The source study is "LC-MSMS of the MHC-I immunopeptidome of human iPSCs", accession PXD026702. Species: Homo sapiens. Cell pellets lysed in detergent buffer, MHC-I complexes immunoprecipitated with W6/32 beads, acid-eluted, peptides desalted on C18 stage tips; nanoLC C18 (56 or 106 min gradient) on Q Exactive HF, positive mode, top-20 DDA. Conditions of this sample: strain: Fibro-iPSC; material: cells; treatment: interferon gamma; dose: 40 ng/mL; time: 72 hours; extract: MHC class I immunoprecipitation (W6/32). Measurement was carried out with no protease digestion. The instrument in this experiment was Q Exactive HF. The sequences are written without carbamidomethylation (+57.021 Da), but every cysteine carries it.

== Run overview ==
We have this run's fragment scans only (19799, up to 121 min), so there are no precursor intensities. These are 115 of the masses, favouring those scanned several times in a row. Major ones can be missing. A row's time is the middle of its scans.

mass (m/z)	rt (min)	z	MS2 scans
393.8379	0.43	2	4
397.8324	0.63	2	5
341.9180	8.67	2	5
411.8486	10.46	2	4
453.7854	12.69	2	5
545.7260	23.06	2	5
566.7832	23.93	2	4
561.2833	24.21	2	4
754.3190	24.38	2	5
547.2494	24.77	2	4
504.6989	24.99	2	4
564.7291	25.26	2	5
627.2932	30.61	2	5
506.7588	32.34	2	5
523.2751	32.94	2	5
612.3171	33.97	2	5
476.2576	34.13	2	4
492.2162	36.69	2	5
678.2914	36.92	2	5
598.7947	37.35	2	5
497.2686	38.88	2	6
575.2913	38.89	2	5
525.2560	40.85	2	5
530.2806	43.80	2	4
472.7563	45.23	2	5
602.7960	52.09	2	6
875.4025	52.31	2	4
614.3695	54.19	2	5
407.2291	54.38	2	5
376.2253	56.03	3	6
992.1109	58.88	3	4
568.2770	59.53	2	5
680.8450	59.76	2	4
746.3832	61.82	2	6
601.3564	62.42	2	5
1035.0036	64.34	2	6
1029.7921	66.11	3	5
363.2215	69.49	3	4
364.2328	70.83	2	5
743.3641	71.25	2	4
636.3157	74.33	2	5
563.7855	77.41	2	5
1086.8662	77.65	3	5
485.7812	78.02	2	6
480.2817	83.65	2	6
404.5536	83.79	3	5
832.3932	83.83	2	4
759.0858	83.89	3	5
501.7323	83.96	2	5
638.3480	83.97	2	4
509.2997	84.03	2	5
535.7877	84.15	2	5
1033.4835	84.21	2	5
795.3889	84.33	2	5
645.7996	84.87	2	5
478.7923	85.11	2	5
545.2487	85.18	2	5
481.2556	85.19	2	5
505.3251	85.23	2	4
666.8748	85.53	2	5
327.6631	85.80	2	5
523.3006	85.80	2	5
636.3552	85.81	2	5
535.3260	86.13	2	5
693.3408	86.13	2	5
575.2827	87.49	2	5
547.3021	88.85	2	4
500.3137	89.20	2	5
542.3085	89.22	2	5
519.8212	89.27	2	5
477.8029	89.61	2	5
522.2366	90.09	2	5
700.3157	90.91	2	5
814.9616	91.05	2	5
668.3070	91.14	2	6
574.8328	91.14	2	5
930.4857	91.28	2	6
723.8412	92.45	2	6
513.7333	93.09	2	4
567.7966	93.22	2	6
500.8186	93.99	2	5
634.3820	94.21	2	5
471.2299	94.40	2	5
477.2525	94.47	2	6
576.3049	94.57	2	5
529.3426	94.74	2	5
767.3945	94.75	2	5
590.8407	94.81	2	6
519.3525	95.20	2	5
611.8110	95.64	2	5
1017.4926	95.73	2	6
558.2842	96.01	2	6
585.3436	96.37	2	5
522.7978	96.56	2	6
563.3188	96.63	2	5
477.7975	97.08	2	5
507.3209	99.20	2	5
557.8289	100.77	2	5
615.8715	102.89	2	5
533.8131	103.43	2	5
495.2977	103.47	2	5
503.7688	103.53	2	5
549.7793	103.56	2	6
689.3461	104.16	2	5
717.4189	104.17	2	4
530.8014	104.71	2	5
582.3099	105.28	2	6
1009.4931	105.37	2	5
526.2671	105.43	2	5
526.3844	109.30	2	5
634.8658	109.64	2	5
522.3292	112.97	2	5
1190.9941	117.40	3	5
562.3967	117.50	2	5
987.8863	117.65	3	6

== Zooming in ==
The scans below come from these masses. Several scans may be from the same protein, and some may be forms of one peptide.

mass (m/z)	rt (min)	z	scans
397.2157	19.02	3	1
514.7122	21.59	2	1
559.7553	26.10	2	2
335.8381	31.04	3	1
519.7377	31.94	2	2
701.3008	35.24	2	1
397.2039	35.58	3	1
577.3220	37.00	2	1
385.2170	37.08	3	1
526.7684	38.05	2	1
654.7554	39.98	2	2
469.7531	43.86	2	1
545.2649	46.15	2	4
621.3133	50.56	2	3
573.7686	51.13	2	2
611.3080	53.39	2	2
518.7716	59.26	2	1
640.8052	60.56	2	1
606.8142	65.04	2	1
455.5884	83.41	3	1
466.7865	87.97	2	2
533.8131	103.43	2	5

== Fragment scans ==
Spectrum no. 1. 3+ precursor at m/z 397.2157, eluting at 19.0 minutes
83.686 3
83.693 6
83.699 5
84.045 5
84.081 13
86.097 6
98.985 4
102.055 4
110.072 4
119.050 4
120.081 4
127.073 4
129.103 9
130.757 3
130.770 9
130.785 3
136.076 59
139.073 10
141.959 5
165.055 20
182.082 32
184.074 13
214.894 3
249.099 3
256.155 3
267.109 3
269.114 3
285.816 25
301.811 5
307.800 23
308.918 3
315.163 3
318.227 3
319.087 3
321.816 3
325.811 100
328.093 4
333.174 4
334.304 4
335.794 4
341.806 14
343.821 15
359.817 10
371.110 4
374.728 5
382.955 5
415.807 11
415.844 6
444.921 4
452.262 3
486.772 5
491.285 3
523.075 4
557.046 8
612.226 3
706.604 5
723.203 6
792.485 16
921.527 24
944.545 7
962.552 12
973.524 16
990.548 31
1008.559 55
Fragment matches: 84.045 is imm E-18 | 84.081 is imm K-17 | 86.097 is imm L/I | 102.055 is imm E | 110.072 is imm H | 129.103 is b2(2+) | 136.076 is imm Y | 182.082 is y1 | 269.114 is y2 | 452.262 is b7-18(2+) | 792.485 is b6 | 921.527 is b7 | 990.548 is b8-18 | 1008.559 is b8
Top hit: KKRHLEESY (prob. 95%)
Protein: Kinesin heavy chain isoform 5A (KIF5A, Q12840)

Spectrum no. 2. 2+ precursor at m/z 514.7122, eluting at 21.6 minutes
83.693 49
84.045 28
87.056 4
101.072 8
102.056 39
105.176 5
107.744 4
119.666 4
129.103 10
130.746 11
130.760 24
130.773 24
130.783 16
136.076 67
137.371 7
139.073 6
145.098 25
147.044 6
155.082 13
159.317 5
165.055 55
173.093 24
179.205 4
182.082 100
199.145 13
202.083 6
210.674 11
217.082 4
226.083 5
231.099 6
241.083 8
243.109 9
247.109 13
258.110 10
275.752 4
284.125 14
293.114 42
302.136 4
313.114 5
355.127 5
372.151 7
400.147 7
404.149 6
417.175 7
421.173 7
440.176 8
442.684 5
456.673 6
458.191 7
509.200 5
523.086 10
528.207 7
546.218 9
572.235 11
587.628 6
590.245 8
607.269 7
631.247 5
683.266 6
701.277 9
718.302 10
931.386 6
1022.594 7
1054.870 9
Fragment matches: 84.045 is imm E-18 | 87.056 is imm N | 101.072 is imm Q | 102.056 is imm E | 136.076 is imm Y | 145.098 is a2 | 155.082 is b2-18 | 173.093 is b2 | 182.082 is y1 | 284.125 is b3-18 | 293.114 is y2-18 | 302.136 is b3 | 372.151 is internal NQE | 417.175 is internal SSNQ | 421.173 is y3-18 | 458.191 is b5-18 | 572.235 is b6-18 | 590.245 is b6 | 701.277 is b7-17 | 718.302 is b7
Top hit: ATESSNQEY (prob. 99%)
Protein: Hyaluronan mediated motility receptor (HMMR, O75330)

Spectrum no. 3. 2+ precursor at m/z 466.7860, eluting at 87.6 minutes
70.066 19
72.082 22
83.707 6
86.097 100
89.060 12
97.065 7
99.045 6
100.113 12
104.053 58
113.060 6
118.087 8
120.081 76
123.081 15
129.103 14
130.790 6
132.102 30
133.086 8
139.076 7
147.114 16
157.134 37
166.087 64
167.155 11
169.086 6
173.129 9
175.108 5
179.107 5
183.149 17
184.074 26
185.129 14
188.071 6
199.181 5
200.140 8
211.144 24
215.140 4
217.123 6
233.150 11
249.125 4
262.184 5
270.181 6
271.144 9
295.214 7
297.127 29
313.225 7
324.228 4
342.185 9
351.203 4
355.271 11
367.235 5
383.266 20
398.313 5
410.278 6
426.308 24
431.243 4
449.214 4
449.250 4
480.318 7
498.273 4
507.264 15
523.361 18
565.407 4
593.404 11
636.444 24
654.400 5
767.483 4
Fragment matches: 70.066 is imm P | 86.097 is imm L/I | 104.053 is imm M | 120.081 is imm F | 166.087 is y1 | 183.149 is internal LP-28 | 200.140 is b2 | 211.144 is internal LP | 262.184 is b5(2+) | 295.214 is b3-18 | 297.127 is y2 | 313.225 is b3 | 324.228 is internal ILP | 342.185 is internal PIM | 355.271 is internal KIL | 398.313 is a4 | 426.308 is b4 | 507.264 is y4 | 523.361 is b5 | 636.444 is b6 | 767.483 is b7
Top hit: AKILPIMF (prob. 99%)
Protein: Serine/threonine-protein phosphatase 2A 56 kDa regulatory subunit gamma isoform (PPP2R5C, Q13362)

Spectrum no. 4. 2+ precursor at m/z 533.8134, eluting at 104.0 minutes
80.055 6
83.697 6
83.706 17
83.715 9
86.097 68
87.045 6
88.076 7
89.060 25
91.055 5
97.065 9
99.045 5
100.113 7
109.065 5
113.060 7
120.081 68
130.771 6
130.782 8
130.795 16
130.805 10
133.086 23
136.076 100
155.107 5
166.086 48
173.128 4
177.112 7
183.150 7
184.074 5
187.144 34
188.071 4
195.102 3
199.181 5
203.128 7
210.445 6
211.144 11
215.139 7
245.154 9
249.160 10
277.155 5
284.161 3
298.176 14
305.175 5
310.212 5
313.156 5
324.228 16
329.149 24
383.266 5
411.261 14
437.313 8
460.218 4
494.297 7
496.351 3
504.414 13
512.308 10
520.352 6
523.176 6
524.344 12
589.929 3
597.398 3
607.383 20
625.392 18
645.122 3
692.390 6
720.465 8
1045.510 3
Fragment matches: 86.097 is imm L/I | 120.081 is imm F | 136.076 is imm Y | 166.086 is y1 | 183.150 is internal PI-28 | 187.144 is a2 | 211.144 is internal PI | 215.139 is b2 | 249.160 is internal LY-28 | 277.155 is internal LY | 284.161 is b3-18 | 298.176 is internal ISP | 324.228 is internal PII | 329.149 is y2 | 411.261 is internal ISPI | 437.313 is internal PIIL | 494.297 is b5-18 | 512.308 is b5 | 597.398 is a6 | 607.383 is b6-18 | 625.392 is b6 | 720.465 is b7-18
Top hit: TISPIILYF (prob. 99%)
Protein: ORM1-like protein 1 (ORMDL1, Q9P0S3)

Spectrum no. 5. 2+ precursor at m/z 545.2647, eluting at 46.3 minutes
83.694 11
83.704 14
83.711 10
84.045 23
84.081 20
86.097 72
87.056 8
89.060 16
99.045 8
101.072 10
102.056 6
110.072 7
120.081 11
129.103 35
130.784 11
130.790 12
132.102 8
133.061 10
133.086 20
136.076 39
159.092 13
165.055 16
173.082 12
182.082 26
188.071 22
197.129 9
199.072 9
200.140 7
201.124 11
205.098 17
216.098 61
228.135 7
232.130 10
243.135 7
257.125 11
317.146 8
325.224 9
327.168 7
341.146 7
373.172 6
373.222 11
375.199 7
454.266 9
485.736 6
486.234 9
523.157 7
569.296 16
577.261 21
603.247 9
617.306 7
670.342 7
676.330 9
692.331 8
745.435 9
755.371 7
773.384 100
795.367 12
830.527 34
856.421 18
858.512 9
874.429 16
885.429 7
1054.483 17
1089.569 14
Fragment matches: 84.045 is imm E-18 | 84.081 is imm K-17 | 87.056 is imm N | 102.056 is imm E | 159.092 is imm W | 199.072 is b2-17 | 205.098 is y1 | 216.098 is b2 | 317.146 is b3 | 325.224 is internal PVK | 373.172 is internal KED | 454.266 is internal PVKE | 485.736 is y8-18(2+) | 569.296 is internal PVKED | 577.261 is y4 | 676.330 is y5 | 755.371 is y6-18 | 773.384 is y6 | 856.421 is y7-18 | 874.429 is y7 | 885.429 is b8
Top hit: TNTPVKEDW (prob. 99%)
Protein: General transcription factor II-I (GTF2I, P78347)

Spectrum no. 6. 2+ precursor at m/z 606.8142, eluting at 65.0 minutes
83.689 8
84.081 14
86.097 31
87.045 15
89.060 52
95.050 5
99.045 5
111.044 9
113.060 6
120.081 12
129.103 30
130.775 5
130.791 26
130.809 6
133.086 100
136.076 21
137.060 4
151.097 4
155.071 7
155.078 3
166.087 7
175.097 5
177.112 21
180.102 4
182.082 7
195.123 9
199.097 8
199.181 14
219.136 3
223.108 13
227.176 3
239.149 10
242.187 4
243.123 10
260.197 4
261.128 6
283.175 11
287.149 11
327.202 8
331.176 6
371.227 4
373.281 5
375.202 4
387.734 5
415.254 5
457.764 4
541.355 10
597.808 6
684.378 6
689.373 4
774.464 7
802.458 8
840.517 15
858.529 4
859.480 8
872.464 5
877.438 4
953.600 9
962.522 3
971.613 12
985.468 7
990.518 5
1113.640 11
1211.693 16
Fragment matches: 84.081 is imm K-17 | 86.097 is imm L/I | 120.081 is imm F | 166.087 is y1 | 223.108 is y2 | 597.808 is p-18(2+) | 689.373 is b6 | 774.464 is a7 | 802.458 is b7 | 859.480 is b8 | 962.522 is a9 | 990.518 is b9
Top hit: RKFGEAIGMGF (prob. 90%)
Protein: General transcription factor II-I (GTF2I, P78347)
Another precursor seems to contribute: KLIEKLDIKL (2+), giving 242.187 is b2 | 260.197 is y2 | 373.281 is y3 | 840.517 is b7 | 858.529 is y7 | 953.600 is b8 | 971.613 is y8

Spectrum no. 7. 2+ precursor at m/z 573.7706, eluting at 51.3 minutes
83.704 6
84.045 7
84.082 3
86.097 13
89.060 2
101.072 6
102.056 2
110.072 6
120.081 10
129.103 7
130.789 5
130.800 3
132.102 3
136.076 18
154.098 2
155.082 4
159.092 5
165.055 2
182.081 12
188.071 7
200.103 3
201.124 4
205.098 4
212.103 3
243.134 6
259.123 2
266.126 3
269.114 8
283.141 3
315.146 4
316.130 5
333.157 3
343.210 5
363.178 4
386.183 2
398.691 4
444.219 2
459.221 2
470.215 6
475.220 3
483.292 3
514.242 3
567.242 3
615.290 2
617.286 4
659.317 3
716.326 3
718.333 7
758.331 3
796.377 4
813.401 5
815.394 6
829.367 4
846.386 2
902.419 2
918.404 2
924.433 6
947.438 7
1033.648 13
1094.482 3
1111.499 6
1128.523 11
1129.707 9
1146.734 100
Fragment matches: 84.045 is imm Q-17 | 101.072 is a1 | 110.072 is imm H | 120.081 is imm F | 159.092 is imm W | 200.103 is b2 | 205.098 is y1 | 283.141 is b3-18 | 315.146 is y2-18 | 316.130 is y2-17 | 333.157 is y2 | 386.183 is internal TFH | 398.691 is b7-18(2+) | 470.215 is y3 | 514.242 is internal QTFH | 617.286 is y4 | 659.317 is b6-18 | 718.333 is y5 | 796.377 is b7-18 | 829.367 is y6-17 | 846.386 is y6 | 924.433 is b8-18 | 947.438 is y7
Top hit: QATQTFHQW (prob. 99%)
Protein: Protein enabled homolog (ENAH, Q8N8S7)

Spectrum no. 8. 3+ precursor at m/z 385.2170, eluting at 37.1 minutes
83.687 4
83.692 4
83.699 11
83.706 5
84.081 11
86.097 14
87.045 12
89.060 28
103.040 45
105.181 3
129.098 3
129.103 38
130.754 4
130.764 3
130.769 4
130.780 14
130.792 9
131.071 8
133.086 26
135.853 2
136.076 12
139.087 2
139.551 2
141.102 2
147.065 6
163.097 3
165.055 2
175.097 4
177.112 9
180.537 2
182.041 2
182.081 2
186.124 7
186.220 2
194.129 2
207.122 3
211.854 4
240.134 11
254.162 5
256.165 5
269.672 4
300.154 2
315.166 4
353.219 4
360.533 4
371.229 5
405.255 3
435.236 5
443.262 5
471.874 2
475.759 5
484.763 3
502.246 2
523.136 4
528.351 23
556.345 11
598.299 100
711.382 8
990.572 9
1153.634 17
Fragment matches: 84.081 is imm K-17 | 86.097 is imm L/I | 136.076 is imm Y | 182.081 is y1 | 186.124 is b2 | 269.672 is b5-18(2+) | 315.166 is b3 | 353.219 is internal EKL-18 | 371.229 is internal EKL | 405.255 is b7(2+) | 443.262 is b4 | 475.759 is y7-18(2+) | 484.763 is y7(2+) | 528.351 is a5 | 556.345 is b5 | 598.299 is y4 | 711.382 is y5 | 1153.634 is p
Top hit: GKEKLPRYY (prob. 99%)
Protein: Small ribosomal subunit protein uS17 (RPS11, P62280)

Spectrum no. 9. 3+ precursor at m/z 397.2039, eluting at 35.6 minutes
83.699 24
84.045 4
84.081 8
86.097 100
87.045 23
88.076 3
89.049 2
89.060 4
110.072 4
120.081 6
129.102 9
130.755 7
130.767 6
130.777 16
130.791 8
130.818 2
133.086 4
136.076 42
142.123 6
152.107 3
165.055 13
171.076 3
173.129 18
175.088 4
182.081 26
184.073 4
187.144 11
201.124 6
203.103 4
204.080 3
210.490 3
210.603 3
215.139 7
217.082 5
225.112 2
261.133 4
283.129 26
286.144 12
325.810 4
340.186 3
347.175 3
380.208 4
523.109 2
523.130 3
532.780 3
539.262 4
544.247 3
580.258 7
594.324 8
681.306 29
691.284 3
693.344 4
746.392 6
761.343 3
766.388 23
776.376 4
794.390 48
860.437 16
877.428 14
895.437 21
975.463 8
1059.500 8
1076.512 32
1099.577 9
Fragment matches: 86.097 is imm L/I | 110.072 is imm H | 136.076 is imm Y | 182.081 is y1 | 187.144 is a2 | 215.139 is b2 | 217.082 is internal TD | 283.129 is y2 | 746.392 is y6 | 776.376 is b7-18 | 794.390 is b7 | 860.437 is y7 | 975.463 is y8 | 1076.512 is y9
Top hit: LTDNGRHITY (prob. 98%)
Protein: Tuberin (TSC2, P49815)

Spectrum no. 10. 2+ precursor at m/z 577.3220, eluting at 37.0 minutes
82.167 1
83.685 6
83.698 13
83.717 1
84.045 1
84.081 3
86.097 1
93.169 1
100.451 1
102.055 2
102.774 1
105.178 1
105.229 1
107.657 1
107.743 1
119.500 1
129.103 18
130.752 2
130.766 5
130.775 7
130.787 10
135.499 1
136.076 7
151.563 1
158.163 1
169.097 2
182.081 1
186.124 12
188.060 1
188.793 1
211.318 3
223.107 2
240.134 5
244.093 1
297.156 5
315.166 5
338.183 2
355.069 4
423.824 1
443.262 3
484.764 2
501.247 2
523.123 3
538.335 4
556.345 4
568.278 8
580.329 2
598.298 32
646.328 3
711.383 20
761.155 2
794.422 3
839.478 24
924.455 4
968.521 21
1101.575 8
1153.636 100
The same neutral mass as scan 8, in a different charge state and at about the same time. Shared peaks include that scan's b2, b3, b4, b5, y1, y4, y5 and y7(2+).
Fragment matches: 84.045 is imm E-18 | 84.081 is imm K-17 | 86.097 is imm L/I | 102.055 is imm E | 136.076 is imm Y | 169.097 is b2-17 | 182.081 is y1 | 186.124 is b2 | 297.156 is b3-18 | 315.166 is b3 | 443.262 is b4 | 484.764 is y7(2+) | 501.247 is y3 | 538.335 is b5-18 | 556.345 is b5 | 598.298 is y4 | 711.383 is y5 | 839.478 is y6 | 968.521 is y7 | 1153.636 is p
Top hit: GKEKLPRYY (prob. 98%)
Protein: Small ribosomal subunit protein uS17 (RPS11, P62280)

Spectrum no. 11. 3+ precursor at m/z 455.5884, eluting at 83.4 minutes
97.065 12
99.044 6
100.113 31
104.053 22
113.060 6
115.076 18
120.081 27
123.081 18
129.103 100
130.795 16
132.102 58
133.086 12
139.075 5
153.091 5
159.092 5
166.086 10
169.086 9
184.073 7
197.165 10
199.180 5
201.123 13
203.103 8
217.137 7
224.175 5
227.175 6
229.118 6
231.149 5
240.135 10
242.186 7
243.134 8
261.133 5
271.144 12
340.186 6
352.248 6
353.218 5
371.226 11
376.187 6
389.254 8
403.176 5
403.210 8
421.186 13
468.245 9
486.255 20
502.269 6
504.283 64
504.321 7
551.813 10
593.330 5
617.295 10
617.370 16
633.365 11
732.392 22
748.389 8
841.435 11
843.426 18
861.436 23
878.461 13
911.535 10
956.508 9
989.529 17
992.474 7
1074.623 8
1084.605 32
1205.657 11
Fragment matches: 104.053 is imm M | 120.081 is imm F | 132.102 is y1 | 201.123 is internal DL-28 | 224.175 is b2-18 | 229.118 is internal DL | 242.186 is b2 | 376.187 is internal LFD | 389.254 is b3 | 486.255 is internal LDEK | 502.269 is internal EKLM | 504.283 is b4 | 504.321 is y4 | 551.813 is b9(2+) | 617.370 is b5 | 633.365 is y5 | 732.392 is b6 | 748.389 is y6 | 843.426 is b7-18 | 861.436 is b7 | 989.529 is b8 | 1084.605 is b9-18
Top hit: KLFDLDEKLML (prob. 99%)
Protein: Protein SAAL1 (SAAL1, Q96ER3)

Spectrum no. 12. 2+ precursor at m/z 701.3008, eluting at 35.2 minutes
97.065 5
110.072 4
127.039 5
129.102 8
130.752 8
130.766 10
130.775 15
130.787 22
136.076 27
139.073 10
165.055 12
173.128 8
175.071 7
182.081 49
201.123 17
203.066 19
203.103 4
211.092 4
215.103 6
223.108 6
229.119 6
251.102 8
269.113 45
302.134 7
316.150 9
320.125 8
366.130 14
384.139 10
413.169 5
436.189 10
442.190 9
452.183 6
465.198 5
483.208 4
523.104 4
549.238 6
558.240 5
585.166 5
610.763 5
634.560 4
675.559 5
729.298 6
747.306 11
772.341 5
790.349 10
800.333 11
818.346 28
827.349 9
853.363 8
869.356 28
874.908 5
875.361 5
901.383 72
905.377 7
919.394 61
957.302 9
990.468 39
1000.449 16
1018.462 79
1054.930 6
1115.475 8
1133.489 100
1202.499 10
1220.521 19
Fragment matches: 136.076 is imm Y | 175.071 is internal DS-28 | 182.081 is y1 | 201.123 is a2 | 203.066 is internal DS | 215.103 is internal VD | 229.119 is b2 | 251.102 is y2-18 | 269.113 is y2 | 302.134 is internal VDS | 316.150 is a3 | 366.130 is y3-18 | 384.139 is y3 | 465.198 is y4-18 | 483.208 is y4 | 558.240 is b10-18(2+) | 610.763 is b11(2+) | 729.298 is b6-18 | 747.306 is b6 | 790.349 is a7 | 800.333 is b7-18 | 818.346 is b7 | 901.383 is b8-18 | 919.394 is b8 | 990.468 is a9 | 1000.449 is b9-18 | 1018.462 is b9 | 1115.475 is b10-18 | 1133.489 is b10 | 1202.499 is b11-18 | 1220.521 is b11
Top hit: EVDRSCATVDSY (prob. 99%)
Protein: Activating transcription factor 7-interacting protein 1 (ATF7IP, Q6VMQ6)

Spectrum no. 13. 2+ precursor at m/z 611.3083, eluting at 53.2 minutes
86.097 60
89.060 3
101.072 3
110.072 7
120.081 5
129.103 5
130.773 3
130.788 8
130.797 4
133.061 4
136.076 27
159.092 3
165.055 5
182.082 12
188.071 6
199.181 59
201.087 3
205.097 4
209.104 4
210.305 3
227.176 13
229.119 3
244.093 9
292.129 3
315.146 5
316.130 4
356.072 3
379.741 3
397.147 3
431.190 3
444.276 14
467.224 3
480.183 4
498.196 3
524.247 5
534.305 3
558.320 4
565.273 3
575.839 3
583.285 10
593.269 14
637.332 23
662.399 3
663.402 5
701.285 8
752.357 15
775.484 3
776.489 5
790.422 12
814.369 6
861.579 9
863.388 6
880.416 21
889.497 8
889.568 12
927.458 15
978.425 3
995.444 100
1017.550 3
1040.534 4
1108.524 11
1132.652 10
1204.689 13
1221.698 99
Fragment matches: 86.097 is imm L/I | 101.072 is imm Q | 136.076 is imm Y | 182.082 is y1 | 199.181 is a2 | 227.176 is b2 | 229.119 is internal ID | 244.093 is internal DQ | 637.332 is y5 | 752.357 is y6 | 863.388 is y7-17 | 880.416 is y7 | 927.458 is b8 | 978.425 is y8-17 | 995.444 is y8 | 1040.534 is b9 | 1108.524 is y9
Top hit: LIDQDARDLY (prob. 99%)
Protein: Annexin A2 (ANXA2, P07355)

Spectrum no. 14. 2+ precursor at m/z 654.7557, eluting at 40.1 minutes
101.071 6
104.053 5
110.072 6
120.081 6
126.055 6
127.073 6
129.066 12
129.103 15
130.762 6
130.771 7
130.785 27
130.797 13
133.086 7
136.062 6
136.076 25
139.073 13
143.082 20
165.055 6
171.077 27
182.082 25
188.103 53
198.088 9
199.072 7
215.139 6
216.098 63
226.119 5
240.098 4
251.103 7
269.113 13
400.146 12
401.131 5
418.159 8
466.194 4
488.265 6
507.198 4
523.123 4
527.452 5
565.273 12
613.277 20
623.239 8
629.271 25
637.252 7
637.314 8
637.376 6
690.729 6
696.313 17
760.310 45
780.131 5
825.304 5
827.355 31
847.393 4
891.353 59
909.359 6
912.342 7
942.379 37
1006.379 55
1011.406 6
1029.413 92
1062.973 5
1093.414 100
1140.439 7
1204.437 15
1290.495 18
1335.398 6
Fragment matches: 104.053 is imm M | 136.076 is imm Y | 182.082 is y1 | 188.103 is a2 | 198.088 is b2-18 | 199.072 is b2-17 | 216.098 is b2 | 251.103 is y2-18 | 269.113 is y2 | 401.131 is b4-17 | 418.159 is b4 | 613.277 is y5 | 696.313 is y6-64 | 760.310 is y6 | 827.355 is y7-64 | 891.353 is y7 | 909.359 is b8 | 942.379 is y8-64 | 1006.379 is y8 | 1029.413 is y9-64 | 1093.414 is y9
Top hit: NTSDMM[Oxidation]GRMSY (prob. 50%); or NTSDMMGRM[Oxidation]SY (prob. 50%)
Protein: AT-rich interactive domain-containing protein 1A (ARID1A, O14497)

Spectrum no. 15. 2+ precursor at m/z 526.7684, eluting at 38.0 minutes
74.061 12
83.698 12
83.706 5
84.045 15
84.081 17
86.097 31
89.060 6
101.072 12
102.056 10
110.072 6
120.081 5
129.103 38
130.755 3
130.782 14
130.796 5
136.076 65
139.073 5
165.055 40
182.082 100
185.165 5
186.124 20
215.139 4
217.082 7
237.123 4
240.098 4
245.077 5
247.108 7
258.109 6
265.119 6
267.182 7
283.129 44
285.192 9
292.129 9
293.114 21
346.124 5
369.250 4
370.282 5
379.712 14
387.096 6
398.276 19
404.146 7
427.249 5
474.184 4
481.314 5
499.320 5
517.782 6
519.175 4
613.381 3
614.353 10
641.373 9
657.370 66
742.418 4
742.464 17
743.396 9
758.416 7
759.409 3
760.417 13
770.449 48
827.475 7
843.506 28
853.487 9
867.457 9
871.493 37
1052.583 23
Fragment matches: 74.061 is imm T | 84.045 is imm E-18 | 84.081 is imm K-17 | 86.097 is imm L/I | 101.072 is imm Q | 102.056 is imm E | 136.076 is imm Y | 182.082 is y1 | 186.124 is b2 | 267.182 is b3-18 | 285.192 is b3 | 292.129 is y2-18 | 293.114 is y2-17 | 346.124 is internal TDE | 370.282 is a4 | 398.276 is b4 | 474.184 is internal TDEQ | 481.314 is b5-18 | 499.320 is b5 | 614.353 is b6 | 743.396 is b7
Top hit: GKVLTDEQY (prob. 99%)
Protein: Apoptosis-associated speck-like protein containing a CARD (PYCARD, Q9ULZ3)

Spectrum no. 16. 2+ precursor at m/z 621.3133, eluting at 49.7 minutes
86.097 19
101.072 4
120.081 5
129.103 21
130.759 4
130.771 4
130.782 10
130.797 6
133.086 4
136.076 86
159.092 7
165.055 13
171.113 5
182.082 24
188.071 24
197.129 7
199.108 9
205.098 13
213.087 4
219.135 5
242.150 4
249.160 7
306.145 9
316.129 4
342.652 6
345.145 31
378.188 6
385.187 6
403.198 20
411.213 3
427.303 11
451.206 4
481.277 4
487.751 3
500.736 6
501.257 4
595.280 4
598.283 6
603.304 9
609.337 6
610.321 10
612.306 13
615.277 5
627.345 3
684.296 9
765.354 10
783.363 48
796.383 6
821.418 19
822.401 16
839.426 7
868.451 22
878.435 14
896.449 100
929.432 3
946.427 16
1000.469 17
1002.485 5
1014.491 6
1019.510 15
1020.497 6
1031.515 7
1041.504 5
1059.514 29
Fragment matches: 86.097 is imm L/I | 101.072 is a1 | 159.092 is imm W | 205.098 is y1 | 242.150 is b2 | 306.145 is y2 | 385.187 is y3-18 | 403.198 is y3 | 411.213 is b7-18(2+) | 481.277 is b4-17 | 500.736 is y8(2+) | 609.337 is b5-18 | 610.321 is b5-17 | 612.306 is p-18(2+) | 615.277 is y5 | 627.345 is b5 | 821.418 is b7-18 | 822.401 is b7-17 | 839.426 is b7 | 1000.469 is y8 | 1019.510 is b9-18 | 1020.497 is b9-17
Top hit: QIKQEPDPTW (prob. 99%)
Protein: General transcription factor II-I (GTF2I, P78347)

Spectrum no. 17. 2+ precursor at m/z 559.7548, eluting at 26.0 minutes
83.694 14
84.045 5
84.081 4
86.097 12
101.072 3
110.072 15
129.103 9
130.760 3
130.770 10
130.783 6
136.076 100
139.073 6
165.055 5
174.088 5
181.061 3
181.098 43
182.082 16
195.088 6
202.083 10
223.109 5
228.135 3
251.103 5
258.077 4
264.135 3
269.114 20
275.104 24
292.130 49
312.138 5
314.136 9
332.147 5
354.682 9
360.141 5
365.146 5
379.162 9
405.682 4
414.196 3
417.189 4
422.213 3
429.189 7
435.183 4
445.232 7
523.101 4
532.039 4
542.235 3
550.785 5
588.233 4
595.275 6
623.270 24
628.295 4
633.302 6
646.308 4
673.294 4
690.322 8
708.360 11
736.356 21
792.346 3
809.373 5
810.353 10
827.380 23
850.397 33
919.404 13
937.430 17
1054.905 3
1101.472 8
Fragment matches: 84.045 is imm Q-17 | 86.097 is imm L/I | 101.072 is imm Q | 110.072 is imm H | 136.076 is imm Y | 174.088 is internal NS-28 | 182.082 is y1 | 195.088 is internal HG | 202.083 is internal NS | 228.135 is internal IN | 251.103 is y2-18 | 264.135 is a2 | 269.114 is y2 | 275.104 is b2-17 | 292.130 is b2 | 312.138 is b5(2+) | 332.147 is internal HGH | 365.146 is y3-18 | 405.682 is y7-17(2+) | 414.196 is y7(2+) | 417.189 is b7-17(2+) | 422.213 is internal GHIN | 429.189 is b3 | 445.232 is internal HGHI | 595.275 is a5 | 623.270 is b5 | 633.302 is y5 | 673.294 is y6-17 | 690.322 is y6 | 708.360 is a6 | 736.356 is b6 | 809.373 is y7-18 | 810.353 is y7-17 | 827.380 is y7 | 850.397 is b7 | 937.430 is b8
Top hit: YQHGHINSY (prob. 99%)
Protein: F-box/WD repeat-containing protein 1A (BTRC, Q9Y297) (or a close relative)

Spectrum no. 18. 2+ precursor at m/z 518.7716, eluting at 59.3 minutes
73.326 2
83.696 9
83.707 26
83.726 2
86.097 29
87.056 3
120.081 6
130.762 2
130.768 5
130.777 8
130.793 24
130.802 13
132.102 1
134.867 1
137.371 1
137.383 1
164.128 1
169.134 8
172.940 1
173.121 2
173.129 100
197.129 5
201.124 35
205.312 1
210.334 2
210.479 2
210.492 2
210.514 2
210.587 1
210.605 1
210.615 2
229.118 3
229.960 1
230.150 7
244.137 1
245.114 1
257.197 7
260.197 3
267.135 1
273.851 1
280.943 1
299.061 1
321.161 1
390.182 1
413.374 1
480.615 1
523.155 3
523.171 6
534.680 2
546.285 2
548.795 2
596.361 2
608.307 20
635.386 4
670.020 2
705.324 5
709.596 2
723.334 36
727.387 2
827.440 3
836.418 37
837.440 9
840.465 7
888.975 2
Fragment matches: 86.097 is imm L/I | 132.102 is y1 | 173.129 is a2 | 201.124 is b2 | 229.118 is internal LD | 230.150 is internal TK | 260.197 is y2 | 390.182 is internal CTK | 608.307 is y5 | 705.324 is y6-18 | 723.334 is y6 | 836.418 is y7
Top hit: SLLDSCTKL (prob. 90%)
Protein: T-complex protein 1 subunit delta (CCT4, P50991)

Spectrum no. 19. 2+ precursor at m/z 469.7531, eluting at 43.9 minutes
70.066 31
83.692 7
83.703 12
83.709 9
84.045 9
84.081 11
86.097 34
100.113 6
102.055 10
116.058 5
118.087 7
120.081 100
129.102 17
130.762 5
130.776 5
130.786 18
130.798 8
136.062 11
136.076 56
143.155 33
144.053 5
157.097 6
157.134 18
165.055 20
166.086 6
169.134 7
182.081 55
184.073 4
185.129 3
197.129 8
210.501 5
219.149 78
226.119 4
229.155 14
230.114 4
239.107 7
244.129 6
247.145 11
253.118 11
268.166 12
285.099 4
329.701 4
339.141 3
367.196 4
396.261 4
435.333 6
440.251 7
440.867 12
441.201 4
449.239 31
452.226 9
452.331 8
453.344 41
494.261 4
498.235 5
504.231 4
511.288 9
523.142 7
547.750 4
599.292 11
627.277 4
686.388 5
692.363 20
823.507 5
Fragment matches: 70.066 is imm P | 84.081 is imm K-17 | 120.081 is imm F | 136.076 is imm Y | 169.134 is internal PV-28 | 182.081 is y1 | 197.129 is internal PV | 219.149 is a2 | 244.129 is internal DK | 247.145 is b2 | 253.118 is y2 | 268.166 is internal PVA | 396.261 is internal KPVA | 440.251 is internal VDKP | 449.239 is y4 | 686.388 is b6 | 692.363 is y6
Top hit: FVDKPVAY (prob. 98%)
Protein: TATA box-binding protein-associated factor RNA polymerase I subunit B (TAF1B, Q53T94)

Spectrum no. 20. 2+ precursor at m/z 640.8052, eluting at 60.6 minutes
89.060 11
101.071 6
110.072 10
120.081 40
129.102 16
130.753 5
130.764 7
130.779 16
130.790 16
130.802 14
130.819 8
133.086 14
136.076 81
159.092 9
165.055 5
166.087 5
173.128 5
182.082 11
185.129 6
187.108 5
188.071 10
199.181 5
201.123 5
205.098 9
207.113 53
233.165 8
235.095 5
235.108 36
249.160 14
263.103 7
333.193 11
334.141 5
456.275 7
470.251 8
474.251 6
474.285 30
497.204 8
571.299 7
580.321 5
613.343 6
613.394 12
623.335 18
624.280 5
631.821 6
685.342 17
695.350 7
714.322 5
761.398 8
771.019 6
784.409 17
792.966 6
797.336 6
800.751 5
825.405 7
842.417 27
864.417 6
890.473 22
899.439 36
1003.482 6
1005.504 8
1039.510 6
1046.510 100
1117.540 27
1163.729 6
Fragment matches: 110.072 is imm H | 120.081 is imm F | 136.076 is imm Y | 159.092 is imm W | 205.098 is y1 | 207.113 is a2 | 235.108 is b2 | 263.103 is internal FD | 333.193 is y2 | 334.141 is internal AFD | 470.251 is y3 | 497.204 is b4 | 571.299 is y4 | 685.342 is y5 | 784.409 is y6 | 899.439 is y7 | 1046.510 is y8 | 1117.540 is y9
Top hit: YAFDVNTHKW (prob. 99%)
Protein: Kelch domain-containing protein 3 (KLHDC3, Q9BQ90)

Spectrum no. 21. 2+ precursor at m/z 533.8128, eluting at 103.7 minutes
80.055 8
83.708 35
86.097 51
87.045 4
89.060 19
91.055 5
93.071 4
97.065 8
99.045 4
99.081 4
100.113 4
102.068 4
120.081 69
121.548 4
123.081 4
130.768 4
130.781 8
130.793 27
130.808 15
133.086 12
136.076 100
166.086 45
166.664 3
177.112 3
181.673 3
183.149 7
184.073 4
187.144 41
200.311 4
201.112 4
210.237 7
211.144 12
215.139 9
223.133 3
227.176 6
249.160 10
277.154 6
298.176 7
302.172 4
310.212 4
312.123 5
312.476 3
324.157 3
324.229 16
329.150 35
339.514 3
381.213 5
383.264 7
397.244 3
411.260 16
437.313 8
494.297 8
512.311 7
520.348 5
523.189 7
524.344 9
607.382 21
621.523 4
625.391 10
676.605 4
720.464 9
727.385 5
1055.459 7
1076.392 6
Same precursor as scan 4 and at about the same time. Recurring here: that scan's b2, b5, b6, y1 and y2.
Fragment matches: 86.097 is imm L/I | 120.081 is imm F | 136.076 is imm Y | 166.086 is y1 | 183.149 is internal PI-28 | 187.144 is a2 | 211.144 is internal PI | 215.139 is b2 | 227.176 is internal II | 249.160 is internal LY-28 | 277.154 is internal LY | 298.176 is internal ISP | 302.172 is b3 | 324.229 is internal PII | 329.150 is y2 | 381.213 is b4-18 | 411.260 is internal ISPI | 437.313 is internal PIIL | 494.297 is b5-18 | 512.311 is b5 | 607.382 is b6-18 | 625.391 is b6 | 720.464 is b7-18
Top hit: TISPIILYF (prob. 99%)
Protein: ORM1-like protein 1 (ORMDL1, Q9P0S3)

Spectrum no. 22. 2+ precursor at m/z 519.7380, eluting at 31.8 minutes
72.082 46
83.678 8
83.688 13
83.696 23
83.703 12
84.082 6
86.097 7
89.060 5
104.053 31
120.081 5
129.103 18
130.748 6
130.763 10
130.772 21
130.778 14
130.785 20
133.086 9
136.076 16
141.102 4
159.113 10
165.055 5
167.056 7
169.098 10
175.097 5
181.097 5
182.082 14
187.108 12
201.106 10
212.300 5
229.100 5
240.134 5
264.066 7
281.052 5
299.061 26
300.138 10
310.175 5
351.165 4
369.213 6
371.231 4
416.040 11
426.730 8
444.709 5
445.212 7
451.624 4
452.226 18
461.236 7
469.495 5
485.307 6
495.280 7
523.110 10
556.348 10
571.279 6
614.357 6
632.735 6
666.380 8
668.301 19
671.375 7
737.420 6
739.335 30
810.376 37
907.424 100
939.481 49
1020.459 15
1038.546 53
Fragment matches: 104.053 is imm M | 136.076 is imm Y | 182.082 is y1 | 201.106 is a2 | 229.100 is b2 | 240.134 is internal PAA | 300.138 is b3 | 445.212 is y8-18(2+) | 452.226 is y3 | 668.301 is y5 | 739.335 is y6 | 810.376 is y7 | 907.424 is y8
Top hit: MPAATDNRY (prob. 99%)
Protein: Aminoacylase-1 (ACY1, Q03154)

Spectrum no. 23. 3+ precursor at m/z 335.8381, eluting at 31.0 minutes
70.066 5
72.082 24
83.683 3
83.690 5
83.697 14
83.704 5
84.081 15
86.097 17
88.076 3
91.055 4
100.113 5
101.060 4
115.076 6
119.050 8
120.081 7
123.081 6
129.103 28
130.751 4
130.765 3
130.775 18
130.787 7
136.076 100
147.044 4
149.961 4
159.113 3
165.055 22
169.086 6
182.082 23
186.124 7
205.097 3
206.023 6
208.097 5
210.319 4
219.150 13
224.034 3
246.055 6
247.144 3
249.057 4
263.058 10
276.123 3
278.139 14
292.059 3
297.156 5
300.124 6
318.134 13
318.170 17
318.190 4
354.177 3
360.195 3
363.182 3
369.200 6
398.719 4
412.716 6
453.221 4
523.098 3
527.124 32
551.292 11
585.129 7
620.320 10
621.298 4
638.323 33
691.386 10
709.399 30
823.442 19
Fragment matches: 72.082 is imm V | 84.081 is imm K-17 | 86.097 is imm L/I | 136.076 is imm Y | 182.082 is y1 | 186.124 is b2 | 360.195 is b7-18(2+) | 369.200 is b7(2+) | 412.716 is b8(2+) | 551.292 is b5 | 620.320 is b6-18 | 621.298 is b6-17 | 638.323 is b6
Top hit: GKIDHSVSY (prob. 98%)
Protein: Versican core protein (VCAN, P13611)

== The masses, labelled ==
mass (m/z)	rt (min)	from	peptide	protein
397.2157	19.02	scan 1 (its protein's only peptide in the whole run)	KKRHLEESY	KIF5A (rests on one peptide)
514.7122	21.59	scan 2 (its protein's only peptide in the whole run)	ATESSNQEY	HMMR (rests on one peptide)
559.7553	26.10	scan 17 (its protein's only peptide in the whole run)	YQHGHINSY	BTRC (or a close relative) (rests on one peptide)
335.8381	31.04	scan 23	GKIDHSVSY	VCAN
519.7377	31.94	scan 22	MPAATDNRY	ACY1
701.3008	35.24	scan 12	EVDRSCATVDSY	ATF7IP
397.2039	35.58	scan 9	LTDNGRHITY	TSC2
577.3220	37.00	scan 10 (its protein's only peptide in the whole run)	GKEKLPRYY	RPS11 (rests on one peptide)
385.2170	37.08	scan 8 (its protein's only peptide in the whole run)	GKEKLPRYY	RPS11 (rests on one peptide)
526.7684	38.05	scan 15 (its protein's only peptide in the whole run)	GKVLTDEQY	PYCARD (rests on one peptide)
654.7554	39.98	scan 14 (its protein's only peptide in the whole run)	NTSDMM[Oxidation]GRMSY (site uncertain)	ARID1A (rests on one peptide)
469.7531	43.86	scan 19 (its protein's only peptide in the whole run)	FVDKPVAY	TAF1B (rests on one peptide)
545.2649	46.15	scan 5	TNTPVKEDW	GTF2I
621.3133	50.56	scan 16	QIKQEPDPTW	GTF2I
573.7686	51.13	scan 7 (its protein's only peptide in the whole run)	QATQTFHQW	ENAH (rests on one peptide)
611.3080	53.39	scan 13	LIDQDARDLY	ANXA2
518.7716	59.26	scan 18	SLLDSCTKL	CCT4
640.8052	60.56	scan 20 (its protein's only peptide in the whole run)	YAFDVNTHKW	KLHDC3 (rests on one peptide)
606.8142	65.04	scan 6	RKFGEAIGMGF	GTF2I
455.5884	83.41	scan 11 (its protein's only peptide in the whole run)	KLFDLDEKLML	SAAL1 (rests on one peptide)
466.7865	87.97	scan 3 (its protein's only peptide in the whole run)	AKILPIMF	PPP2R5C (rests on one peptide)
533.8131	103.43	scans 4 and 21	TISPIILYF	ORMDL1

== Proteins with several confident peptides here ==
- Scans 5, 6 and 16: 3 peptides of General transcription factor II-I (GTF2I, P78347). These scans cover residues 556-564, 878-888 and 989-998 of its 998 residues.